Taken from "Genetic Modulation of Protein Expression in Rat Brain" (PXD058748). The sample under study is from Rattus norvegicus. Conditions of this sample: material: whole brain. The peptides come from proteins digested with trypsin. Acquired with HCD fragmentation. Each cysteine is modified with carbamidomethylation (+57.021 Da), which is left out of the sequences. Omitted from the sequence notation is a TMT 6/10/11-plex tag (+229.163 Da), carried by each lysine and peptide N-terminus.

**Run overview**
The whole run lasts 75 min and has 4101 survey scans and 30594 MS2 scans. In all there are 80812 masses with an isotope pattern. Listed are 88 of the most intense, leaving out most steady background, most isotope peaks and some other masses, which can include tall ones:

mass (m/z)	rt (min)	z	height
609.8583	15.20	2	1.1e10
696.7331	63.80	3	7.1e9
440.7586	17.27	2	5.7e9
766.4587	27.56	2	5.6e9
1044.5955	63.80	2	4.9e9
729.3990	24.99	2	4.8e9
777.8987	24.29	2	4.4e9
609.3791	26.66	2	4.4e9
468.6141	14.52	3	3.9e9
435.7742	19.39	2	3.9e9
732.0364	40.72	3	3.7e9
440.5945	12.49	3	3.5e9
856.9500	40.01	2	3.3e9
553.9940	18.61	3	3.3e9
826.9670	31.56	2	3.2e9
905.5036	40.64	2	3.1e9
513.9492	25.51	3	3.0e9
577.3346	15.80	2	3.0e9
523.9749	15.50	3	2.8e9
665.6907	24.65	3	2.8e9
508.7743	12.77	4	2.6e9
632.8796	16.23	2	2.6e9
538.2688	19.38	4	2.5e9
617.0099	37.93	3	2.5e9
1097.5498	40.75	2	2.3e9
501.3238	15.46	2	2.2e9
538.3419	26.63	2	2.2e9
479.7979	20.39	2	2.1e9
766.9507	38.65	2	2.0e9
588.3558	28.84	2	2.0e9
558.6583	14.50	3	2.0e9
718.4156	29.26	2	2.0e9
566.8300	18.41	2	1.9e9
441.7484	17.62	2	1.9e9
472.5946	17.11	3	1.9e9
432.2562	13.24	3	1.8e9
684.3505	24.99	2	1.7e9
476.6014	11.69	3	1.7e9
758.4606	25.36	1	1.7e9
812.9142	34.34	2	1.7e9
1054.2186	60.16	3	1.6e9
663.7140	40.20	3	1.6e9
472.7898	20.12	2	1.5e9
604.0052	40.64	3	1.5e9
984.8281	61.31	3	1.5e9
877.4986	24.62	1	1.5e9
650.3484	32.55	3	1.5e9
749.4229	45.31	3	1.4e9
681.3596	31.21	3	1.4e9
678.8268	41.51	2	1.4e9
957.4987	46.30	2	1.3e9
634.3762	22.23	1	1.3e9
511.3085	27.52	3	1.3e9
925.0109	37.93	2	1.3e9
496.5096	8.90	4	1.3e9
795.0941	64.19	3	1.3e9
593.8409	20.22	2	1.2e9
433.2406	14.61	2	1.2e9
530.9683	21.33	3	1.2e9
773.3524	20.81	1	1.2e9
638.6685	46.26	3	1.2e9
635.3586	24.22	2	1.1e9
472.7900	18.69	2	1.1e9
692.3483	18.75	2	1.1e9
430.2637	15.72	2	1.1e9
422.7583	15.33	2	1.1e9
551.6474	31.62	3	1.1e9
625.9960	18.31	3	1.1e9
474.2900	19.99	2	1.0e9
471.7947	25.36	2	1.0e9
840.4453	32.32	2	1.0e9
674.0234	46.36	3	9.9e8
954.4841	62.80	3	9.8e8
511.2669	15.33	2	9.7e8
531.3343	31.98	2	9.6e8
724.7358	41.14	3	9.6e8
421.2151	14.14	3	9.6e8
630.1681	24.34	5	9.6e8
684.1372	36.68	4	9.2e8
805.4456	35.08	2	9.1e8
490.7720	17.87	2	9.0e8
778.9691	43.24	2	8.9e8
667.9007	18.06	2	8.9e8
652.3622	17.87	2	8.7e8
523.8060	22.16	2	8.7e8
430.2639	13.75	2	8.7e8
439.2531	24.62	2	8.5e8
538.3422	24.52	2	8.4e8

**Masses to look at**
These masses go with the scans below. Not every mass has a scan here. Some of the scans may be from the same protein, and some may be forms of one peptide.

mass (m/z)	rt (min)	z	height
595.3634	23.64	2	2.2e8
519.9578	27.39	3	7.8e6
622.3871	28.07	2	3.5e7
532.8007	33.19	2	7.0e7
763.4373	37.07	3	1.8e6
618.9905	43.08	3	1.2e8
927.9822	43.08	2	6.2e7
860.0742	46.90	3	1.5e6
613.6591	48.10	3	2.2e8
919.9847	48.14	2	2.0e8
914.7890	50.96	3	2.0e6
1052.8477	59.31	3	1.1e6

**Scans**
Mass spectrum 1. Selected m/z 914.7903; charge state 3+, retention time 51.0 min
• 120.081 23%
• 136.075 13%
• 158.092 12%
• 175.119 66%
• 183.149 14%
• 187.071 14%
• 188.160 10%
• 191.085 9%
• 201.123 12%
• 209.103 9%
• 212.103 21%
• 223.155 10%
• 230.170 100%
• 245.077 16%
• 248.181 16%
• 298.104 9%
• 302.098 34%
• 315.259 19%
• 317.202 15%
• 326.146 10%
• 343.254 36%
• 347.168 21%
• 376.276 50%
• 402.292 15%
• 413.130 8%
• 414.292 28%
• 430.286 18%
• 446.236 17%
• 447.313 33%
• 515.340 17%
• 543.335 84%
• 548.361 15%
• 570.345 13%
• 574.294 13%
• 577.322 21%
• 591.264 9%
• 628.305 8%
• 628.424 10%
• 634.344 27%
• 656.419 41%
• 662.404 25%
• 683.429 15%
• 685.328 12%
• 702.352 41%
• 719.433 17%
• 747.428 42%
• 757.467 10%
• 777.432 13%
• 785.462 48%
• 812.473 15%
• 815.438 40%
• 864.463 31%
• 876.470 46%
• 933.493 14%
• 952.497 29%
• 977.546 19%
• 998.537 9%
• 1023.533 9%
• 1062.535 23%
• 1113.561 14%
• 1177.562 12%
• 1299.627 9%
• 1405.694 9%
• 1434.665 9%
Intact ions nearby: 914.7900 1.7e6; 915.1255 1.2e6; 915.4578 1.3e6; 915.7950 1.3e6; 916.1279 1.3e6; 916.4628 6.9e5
Match: SIM[Oxidation]GLEGEDEGAISMLSDNTAK (very strong)
Peak assignments: y1 = 376.276 | y2 = 447.313 | y3 = 548.361 | y4 = 662.404 | y5 = 777.432 | y6 = 864.463 | y7 = 977.546 | b1 = 317.202 | b2 = 430.286 | b3 = 577.322 | b4 = 634.344 | b5 = 747.428 | b6 = 876.470 | b7 = 933.493 | b8 = 1062.535 | b9 = 1177.562 | b12 = 1434.665 | b4-CH4SO = 570.345 | b5-CH4SO = 683.429 | b6-CH4SO = 812.473 | b8-CH4SO = 998.537 | b9-CH4SO = 1113.561 | b11-CH4SO = 1299.627 | a2 = 402.292 | a5 = 719.433 | internal GED = 302.098 | cleaved tag = 230.170

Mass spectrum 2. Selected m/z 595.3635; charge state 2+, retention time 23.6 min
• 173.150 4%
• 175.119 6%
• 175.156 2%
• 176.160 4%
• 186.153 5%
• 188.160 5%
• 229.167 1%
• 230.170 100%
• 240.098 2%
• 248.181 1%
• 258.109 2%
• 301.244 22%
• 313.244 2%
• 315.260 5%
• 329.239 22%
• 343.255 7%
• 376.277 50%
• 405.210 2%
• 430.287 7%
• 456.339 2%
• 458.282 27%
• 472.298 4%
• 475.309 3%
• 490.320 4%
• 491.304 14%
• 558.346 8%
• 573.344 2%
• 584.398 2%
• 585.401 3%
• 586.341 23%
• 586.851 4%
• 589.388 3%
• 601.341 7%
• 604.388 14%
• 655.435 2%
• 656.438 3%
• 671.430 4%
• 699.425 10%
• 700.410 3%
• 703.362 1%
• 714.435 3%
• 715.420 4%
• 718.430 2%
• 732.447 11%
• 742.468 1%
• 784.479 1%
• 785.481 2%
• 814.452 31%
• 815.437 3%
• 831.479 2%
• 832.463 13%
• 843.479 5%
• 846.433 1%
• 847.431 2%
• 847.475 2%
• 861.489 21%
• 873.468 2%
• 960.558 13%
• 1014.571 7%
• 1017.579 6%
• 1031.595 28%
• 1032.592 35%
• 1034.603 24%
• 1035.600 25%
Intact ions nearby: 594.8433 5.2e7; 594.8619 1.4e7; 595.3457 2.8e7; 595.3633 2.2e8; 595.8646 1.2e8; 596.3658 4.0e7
Match: LEGGLDK (weak)
Peak assignments: y1 = 376.277 | y2 = 491.304 | y3 = 604.388 | y5 = 718.430 | y6 = 847.475 | b1 = 343.255 | b2 = 472.298 | b4 = 586.341 | b5 = 699.425 | b6 = 814.452 | a1 = 315.260 | a4 = 558.346 | a5 = 671.430 | parent-NH3(2+) = 586.851 | cleaved tag = 230.170

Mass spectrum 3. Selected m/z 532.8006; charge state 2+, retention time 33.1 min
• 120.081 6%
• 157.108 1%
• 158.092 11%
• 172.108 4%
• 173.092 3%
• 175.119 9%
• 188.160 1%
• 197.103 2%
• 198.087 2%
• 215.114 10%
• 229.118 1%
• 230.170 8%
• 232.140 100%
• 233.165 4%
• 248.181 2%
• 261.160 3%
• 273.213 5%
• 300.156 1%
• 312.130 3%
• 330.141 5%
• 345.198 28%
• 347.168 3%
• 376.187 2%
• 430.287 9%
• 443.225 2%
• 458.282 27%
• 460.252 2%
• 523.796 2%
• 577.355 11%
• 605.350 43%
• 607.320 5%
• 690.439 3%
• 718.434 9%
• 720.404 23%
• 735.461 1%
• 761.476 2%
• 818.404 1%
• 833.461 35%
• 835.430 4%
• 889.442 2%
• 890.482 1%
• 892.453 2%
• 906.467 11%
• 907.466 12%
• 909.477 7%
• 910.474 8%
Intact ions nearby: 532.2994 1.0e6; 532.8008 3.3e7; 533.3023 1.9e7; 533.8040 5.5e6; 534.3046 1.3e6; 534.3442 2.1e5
Match: DLFIDGR (very strong)
Peak assignments: y1 = 175.119 | y2 = 232.140 | y3 = 347.168 | y4 = 460.252 | y5 = 607.320 | y6 = 720.404 | b1 = 345.198 | b2 = 458.282 | b3 = 605.350 | b4 = 718.434 | b5 = 833.461 | b6 = 890.482 | y1-H2O = 157.108 | y1-NH3 = 158.092 | y2-NH3 = 215.114 | y3-NH3 = 330.141 | y4-NH3 = 443.225 | a2 = 430.287 | a3 = 577.355 | a4 = 690.439 | parent-H2O(2+) = 523.796 | internal ID = 229.118 | internal LF-CO = 233.165 | internal LF = 261.160 | internal FID = 376.187 | Imm-F = 120.081 | cleaved tag = 230.170

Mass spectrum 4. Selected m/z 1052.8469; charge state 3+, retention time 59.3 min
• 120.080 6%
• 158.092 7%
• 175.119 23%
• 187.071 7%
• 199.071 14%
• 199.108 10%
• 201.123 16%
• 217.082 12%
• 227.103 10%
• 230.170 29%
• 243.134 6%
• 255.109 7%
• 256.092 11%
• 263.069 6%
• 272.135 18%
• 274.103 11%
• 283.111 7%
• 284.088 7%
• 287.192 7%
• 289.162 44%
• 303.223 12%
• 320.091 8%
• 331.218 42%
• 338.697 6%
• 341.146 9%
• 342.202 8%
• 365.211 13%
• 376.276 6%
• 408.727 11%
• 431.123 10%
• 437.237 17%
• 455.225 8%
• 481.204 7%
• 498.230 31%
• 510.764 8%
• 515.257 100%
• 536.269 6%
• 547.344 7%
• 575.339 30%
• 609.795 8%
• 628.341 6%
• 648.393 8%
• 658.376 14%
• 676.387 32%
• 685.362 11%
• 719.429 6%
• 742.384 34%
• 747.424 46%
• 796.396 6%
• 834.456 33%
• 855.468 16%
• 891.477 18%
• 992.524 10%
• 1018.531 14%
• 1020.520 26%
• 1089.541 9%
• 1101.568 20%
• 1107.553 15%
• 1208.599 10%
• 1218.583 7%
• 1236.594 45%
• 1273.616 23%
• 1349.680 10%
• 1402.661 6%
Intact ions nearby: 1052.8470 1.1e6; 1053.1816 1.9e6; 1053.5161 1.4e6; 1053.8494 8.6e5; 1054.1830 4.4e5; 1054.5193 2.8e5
Match: TPFTASGESEILDLEGDM[Oxidation]YLGGLPENR (very strong)
Peak assignments: y1 = 175.119 | y2 = 289.162 | y4 = 515.257 | y5 = 628.341 | y6 = 685.362 | y7 = 742.384 | y8 = 855.468 | y9 = 1018.531 | b1 = 331.218 | b3 = 575.339 | b4 = 676.387 | b5 = 747.424 | b6 = 834.456 | b7 = 891.477 | b8 = 1020.520 | b9 = 1107.553 | b10 = 1236.594 | b11 = 1349.680 | y1-NH3 = 158.092 | y2-NH3 = 272.135 | y4-NH3 = 498.230 | y10-CH4SO = 1101.568 | y12-CH4SO = 1273.616 | y13-CH4SO = 1402.661 | b4-H2O = 658.376 | b9-H2O = 1089.541 | b10-H2O = 1218.583 | a1 = 303.223 | a3 = 547.344 | a4 = 648.393 | a5 = 719.429 | a8 = 992.524 | a10 = 1208.599 | internal GE = 187.071 | internal ES-H2O = 199.071 | internal PE-CO = 199.108 | internal ES = 217.082 | internal PE = 227.103 | internal EI = 243.134 | internal SGE-H2O = 256.092 | internal DM[Oxidation] = 263.069 | internal SGE = 274.103 | internal GDM[Oxidation] = 320.091 | internal PEN = 341.146 | internal ILD = 342.202 | Imm-F = 120.080 | cleaved tag = 230.170

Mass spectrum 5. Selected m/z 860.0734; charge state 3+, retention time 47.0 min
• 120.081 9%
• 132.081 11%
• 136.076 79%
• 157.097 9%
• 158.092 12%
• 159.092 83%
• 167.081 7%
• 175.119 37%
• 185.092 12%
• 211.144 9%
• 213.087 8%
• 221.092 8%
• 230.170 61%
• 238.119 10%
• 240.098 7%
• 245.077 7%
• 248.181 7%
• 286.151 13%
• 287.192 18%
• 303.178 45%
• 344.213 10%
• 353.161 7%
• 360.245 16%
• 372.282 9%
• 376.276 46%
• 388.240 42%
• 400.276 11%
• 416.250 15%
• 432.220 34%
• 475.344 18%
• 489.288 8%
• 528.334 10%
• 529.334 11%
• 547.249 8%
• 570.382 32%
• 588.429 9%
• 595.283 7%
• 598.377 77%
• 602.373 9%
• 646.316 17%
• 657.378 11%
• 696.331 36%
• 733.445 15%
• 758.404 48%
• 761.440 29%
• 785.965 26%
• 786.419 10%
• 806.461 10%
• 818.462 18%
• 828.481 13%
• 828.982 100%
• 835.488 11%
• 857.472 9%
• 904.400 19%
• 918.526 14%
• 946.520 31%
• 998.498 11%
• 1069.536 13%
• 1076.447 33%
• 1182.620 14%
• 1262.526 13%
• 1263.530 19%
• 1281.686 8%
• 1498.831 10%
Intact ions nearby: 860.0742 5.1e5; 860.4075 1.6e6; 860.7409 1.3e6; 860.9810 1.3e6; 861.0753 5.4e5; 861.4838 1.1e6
Match: GTPLYGQPSWWGDEEVDEQR (very strong)
Peak assignments: y1 = 175.119 | y2 = 303.178 | y3 = 432.220 | y4 = 547.249 | y5 = 646.316 | y7 = 904.400 | y9 = 1076.447 | y10 = 1262.526 | b1 = 287.192 | b2 = 388.240 | b4 = 598.377 | b5 = 761.440 | b6 = 818.462 | b7 = 946.520 | y1-NH3 = 158.092 | y2-NH3 = 286.151 | a2 = 360.245 | a4 = 570.382 | a5 = 733.445 | a7 = 918.526 | internal PS-CO = 157.097 | internal PS-H2O = 167.081 | internal PS = 185.092 | internal PL = 211.144 | internal YG = 221.092 | internal DE = 245.077 | Imm-Y = 136.076 | Imm-W = 159.092 | cleaved tag = 230.170 | y10 M+1 = 1263.530

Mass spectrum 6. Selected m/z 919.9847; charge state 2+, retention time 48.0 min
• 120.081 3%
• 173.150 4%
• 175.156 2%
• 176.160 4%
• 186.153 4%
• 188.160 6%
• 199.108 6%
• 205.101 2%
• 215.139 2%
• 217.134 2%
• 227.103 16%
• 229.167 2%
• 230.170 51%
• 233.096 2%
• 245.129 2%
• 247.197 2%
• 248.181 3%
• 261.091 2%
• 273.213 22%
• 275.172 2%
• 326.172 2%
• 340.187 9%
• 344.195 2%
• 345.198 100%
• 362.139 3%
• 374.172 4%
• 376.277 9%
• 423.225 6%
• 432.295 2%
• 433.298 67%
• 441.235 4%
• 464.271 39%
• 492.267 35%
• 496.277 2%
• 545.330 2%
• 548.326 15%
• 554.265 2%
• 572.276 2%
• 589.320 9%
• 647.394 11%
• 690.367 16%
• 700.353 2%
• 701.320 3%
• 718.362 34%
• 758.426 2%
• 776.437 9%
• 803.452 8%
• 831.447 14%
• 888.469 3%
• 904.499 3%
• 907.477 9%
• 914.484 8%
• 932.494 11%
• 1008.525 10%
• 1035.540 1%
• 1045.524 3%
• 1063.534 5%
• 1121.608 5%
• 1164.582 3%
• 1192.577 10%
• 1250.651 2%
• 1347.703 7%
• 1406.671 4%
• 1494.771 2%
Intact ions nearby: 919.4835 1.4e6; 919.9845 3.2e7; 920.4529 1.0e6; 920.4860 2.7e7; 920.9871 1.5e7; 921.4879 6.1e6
Match: DFPELTMEVDGK (very strong)
Peak assignments: y1 = 376.277 | y2 = 433.298 | y3 = 548.326 | y4 = 647.394 | y5 = 776.437 | y6 = 907.477 | y7 = 1008.525 | y8 = 1121.608 | y9 = 1250.651 | y10 = 1347.703 | y11 = 1494.771 | b1 = 345.198 | b2 = 492.267 | b3 = 589.320 | b4 = 718.362 | b5 = 831.447 | b6 = 932.494 | b7 = 1063.534 | b8 = 1192.577 | b10 = 1406.671 | y5-H2O = 758.426 | b4-H2O = 700.353 | b6-H2O = 914.484 | b7-H2O = 1045.524 | a2 = 464.271 | a4 = 690.367 | a5 = 803.452 | a6 = 904.499 | a7 = 1035.540 | a8 = 1164.582 | internal PE-CO = 199.108 | internal TM-CO = 205.101 | internal LT = 215.139 | internal FP-CO = 217.134 | internal PE = 227.103 | internal TM = 233.096 | internal FP = 245.129 | internal ME = 261.091 | internal PEL = 340.187 | internal TME = 362.139 | internal FPE = 374.172 | internal PELT = 441.235 | internal PELTM = 572.276 | internal PELTME = 701.320 | Imm-F = 120.081 | cleaved tag = 230.170

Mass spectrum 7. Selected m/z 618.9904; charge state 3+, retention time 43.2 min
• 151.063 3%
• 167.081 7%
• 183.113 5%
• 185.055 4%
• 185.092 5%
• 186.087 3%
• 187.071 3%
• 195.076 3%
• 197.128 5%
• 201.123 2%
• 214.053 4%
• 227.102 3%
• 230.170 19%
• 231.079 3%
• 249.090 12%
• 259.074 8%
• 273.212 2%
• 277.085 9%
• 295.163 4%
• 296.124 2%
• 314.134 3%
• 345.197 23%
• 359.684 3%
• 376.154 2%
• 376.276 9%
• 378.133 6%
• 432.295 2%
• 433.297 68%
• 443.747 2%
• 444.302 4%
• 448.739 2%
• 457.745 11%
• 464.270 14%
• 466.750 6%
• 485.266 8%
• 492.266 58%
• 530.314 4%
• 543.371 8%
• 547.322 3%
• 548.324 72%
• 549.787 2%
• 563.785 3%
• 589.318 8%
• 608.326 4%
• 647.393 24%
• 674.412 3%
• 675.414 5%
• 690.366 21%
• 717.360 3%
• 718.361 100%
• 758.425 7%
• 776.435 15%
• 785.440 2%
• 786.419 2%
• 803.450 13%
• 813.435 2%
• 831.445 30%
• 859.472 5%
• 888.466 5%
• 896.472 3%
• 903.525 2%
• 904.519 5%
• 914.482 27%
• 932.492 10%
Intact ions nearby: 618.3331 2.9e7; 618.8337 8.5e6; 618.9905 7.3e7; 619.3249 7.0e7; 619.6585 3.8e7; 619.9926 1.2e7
Compared with scan 6, this peptide measures about 15.99 Da heavier. Recurring here: that scan's b4, b5, b6, y1, y2, y3, y4 and y5.
Match: DFPELTM[Oxidation]EVDGK (very strong)
Peak assignments: y1 = 376.276 | y2 = 433.297 | y3 = 548.324 | y4 = 647.393 | y5 = 776.435 | b1 = 345.197 | b2 = 492.266 | b3 = 589.318 | b4 = 718.361 | b5 = 831.445 | b6 = 932.492 | y3-H2O = 530.314 | y5-H2O = 758.425 | y6-CH4SO = 859.472 | b5-H2O = 813.435 | b6-H2O = 914.482 | a2 = 464.270 | a4 = 690.366 | a5 = 803.450 | internal PE = 227.102 | internal TM[Oxidation]-H2O = 231.079 | internal TM[Oxidation] = 249.090 | internal M[Oxidation]E-H2O = 259.074 | internal M[Oxidation]E = 277.085 | internal M[Oxidation]EV = 376.154 | internal TM[Oxidation]E = 378.133 | cleaved tag = 230.170

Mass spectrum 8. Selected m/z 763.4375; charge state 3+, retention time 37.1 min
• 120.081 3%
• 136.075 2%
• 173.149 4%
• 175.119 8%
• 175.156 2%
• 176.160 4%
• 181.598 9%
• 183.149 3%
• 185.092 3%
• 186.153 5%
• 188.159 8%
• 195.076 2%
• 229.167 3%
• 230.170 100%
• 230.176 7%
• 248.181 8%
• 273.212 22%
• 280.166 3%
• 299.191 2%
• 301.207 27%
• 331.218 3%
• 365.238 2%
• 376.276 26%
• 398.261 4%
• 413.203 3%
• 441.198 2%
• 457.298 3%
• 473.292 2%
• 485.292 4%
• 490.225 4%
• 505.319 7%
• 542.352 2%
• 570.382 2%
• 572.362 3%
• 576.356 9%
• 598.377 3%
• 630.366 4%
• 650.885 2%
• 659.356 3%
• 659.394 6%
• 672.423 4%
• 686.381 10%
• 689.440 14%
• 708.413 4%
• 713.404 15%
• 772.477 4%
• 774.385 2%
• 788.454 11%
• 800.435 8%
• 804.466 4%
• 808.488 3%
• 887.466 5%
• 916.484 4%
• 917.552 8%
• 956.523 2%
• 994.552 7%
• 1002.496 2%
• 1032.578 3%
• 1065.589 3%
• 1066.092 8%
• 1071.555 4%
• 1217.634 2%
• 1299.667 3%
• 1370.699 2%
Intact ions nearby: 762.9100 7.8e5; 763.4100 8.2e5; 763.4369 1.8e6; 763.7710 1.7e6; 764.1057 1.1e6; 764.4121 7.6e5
Match: APSIDGKEDLDLAEK (very strong)
Peak assignments: y1 = 376.276 | y2 = 505.319 | y3 = 576.356 | y4 = 689.440 | y5 = 804.466 | y6 = 917.552 | y7 = 1032.578 | y10(2+) = 788.454 | y14(2+) = 994.552 | b1 = 301.207 | b2 = 398.261 | b3 = 485.292 | b4 = 598.377 | b5 = 713.404 | b9(2+) = 686.381 | b11(2+) = 800.435 | y3-NH3(2+) = 280.166 | a1 = 273.212 | a3 = 457.298 | a4 = 570.382 | internal PS = 185.092 | internal PSID = 413.203 | internal DGKE = 659.356 | cleaved tag = 230.170

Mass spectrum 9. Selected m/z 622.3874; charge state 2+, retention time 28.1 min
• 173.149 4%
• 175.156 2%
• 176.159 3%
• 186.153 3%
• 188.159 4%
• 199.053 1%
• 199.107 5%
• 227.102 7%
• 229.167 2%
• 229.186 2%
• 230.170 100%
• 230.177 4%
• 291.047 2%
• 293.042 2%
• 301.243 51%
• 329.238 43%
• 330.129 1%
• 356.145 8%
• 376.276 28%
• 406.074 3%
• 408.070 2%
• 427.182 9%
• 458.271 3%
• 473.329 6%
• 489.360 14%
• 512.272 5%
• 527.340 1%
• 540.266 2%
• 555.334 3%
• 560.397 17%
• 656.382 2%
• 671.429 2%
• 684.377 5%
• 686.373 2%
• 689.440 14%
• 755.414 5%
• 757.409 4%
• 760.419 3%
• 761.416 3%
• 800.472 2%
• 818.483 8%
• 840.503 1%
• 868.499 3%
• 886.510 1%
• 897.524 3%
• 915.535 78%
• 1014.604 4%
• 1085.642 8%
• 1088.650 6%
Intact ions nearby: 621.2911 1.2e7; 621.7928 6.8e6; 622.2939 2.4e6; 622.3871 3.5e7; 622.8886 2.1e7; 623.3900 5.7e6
Match: VPEEALK (very strong)
Peak assignments: y1 = 376.276 | y2 = 489.360 | y3 = 560.397 | y4 = 689.440 | y5 = 818.483 | y6 = 915.535 | y6(2+) = 458.271 | b1 = 329.238 | b3 = 555.334 | b4 = 684.377 | b5 = 755.414 | b6 = 868.499 | y4-H2O = 671.429 | y5-H2O = 800.472 | y6-H2O = 897.524 | a1 = 301.243 | a3 = 527.340 | a4 = 656.382 | a6 = 840.503 | internal PE-CO = 199.107 | internal PE = 227.102 | internal EEA = 330.129 | internal PEE = 356.145 | internal PEEA = 427.182 | internal PEEAL = 540.266 | cleaved tag = 230.170

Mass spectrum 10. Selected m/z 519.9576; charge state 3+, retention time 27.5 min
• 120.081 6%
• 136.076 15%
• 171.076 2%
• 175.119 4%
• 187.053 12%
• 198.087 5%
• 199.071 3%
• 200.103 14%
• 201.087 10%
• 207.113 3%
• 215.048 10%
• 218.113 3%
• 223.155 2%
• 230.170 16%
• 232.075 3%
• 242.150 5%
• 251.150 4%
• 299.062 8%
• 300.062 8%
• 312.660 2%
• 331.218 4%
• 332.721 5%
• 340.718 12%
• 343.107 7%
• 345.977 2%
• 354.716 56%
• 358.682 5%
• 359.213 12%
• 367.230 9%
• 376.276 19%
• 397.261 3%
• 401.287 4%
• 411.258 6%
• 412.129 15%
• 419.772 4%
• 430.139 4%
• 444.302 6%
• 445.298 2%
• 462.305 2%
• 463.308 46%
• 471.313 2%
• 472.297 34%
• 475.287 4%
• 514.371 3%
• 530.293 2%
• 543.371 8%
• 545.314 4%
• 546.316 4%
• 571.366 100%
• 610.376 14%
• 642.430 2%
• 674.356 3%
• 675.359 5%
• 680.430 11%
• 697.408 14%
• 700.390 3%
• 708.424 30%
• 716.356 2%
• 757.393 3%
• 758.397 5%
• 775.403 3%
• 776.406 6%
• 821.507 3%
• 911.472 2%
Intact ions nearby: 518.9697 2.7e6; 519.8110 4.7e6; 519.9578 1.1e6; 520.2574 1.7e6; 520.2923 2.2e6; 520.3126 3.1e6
Match: HYEGAEQILIR (strong)
Peak assignments: y1 = 175.119 | y3 = 401.287 | y4 = 514.371 | y5 = 642.430 | b1 = 367.230 | b2 = 530.293 | b4 = 716.356 | b4(2+) = 358.682 | Imm-Y = 136.076 | cleaved tag = 230.170

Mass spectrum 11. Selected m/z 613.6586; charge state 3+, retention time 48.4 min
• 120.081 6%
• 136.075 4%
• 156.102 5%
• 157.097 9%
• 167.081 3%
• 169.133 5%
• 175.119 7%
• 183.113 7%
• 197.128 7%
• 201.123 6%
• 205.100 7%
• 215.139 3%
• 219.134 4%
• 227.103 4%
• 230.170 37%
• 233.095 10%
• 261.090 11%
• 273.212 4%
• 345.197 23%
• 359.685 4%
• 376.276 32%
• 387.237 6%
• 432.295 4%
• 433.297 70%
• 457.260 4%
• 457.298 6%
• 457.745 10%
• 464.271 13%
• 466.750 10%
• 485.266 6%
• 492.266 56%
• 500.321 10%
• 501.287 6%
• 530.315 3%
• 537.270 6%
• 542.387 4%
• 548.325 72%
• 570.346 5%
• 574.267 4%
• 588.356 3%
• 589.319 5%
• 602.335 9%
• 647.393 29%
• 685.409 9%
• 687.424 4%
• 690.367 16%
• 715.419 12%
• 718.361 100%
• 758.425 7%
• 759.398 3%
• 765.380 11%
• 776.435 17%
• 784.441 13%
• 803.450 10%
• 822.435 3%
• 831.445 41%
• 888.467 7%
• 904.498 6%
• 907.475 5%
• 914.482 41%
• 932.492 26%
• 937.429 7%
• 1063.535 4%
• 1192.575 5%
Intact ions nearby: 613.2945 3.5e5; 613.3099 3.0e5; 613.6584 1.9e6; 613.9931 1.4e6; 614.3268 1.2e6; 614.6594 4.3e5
Same neutral mass as scan 6, at another charge and at about the same time. Shared peaks include that scan's b7, b8, y1, y2, y3, y4, y5 and y6.
Match: DFPELTMEVDGK (very strong)
Peak assignments: y1 = 376.276 | y2 = 433.297 | y3 = 548.325 | y4 = 647.393 | y5 = 776.435 | y6 = 907.475 | b1 = 345.197 | b2 = 492.266 | b3 = 589.319 | b4 = 718.361 | b5 = 831.445 | b6 = 932.492 | b7 = 1063.535 | b8 = 1192.575 | y3-H2O = 530.315 | y5-H2O = 758.425 | b6-H2O = 914.482 | a2 = 464.271 | a4 = 690.367 | a5 = 803.450 | a6 = 904.498 | internal LT-H2O = 197.128 | internal TM-CO = 205.100 | internal LT = 215.139 | internal PE = 227.103 | internal TM = 233.095 | internal ME = 261.090 | Imm-F = 120.081 | cleaved tag = 230.170

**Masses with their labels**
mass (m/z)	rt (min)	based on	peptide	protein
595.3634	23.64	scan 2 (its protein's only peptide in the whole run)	LEGGLDK (uncertain)	Dnah10, if the peptide is right (rests on one peptide)
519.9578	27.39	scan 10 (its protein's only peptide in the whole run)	HYEGAEQILIR	Fcsk (rests on one peptide)
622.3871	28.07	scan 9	VPEEALK	Cep170
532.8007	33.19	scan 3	DLFIDGR	Nrxn3 (or a close relative)
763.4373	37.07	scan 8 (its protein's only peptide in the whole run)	APSIDGKEDLDLAEK	Brd8 (rests on one peptide)
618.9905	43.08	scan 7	DFPELTM[Oxidation]EVDGK	Atp6v1a
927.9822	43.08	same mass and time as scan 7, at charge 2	DFPELTM[Oxidation]EVDGK	Atp6v1a
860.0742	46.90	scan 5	GTPLYGQPSWWGDEEVDEQR	Cep170
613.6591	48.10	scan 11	DFPELTMEVDGK	Atp6v1a
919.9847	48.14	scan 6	DFPELTMEVDGK	Atp6v1a
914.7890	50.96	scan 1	SIM[Oxidation]GLEGEDEGAISMLSDNTAK	Scfd1
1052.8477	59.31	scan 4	TPFTASGESEILDLEGDM[Oxidation]YLGGLPENR	Nrxn3 (or a close relative)

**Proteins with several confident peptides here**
- Scans 3 and 4: 2 peptides of Neurexin-3 (Nrxn3, Q07310). These scans cover residues 567-593 and 617-623 of its 1578 residues. Each could also come from a close relative.
- Scans 5 and 9: 2 peptides of Centrosomal protein 170 (Cep170, A0A0G2K315). These scans cover residues 105-111 and 172-191 of its 1650 residues.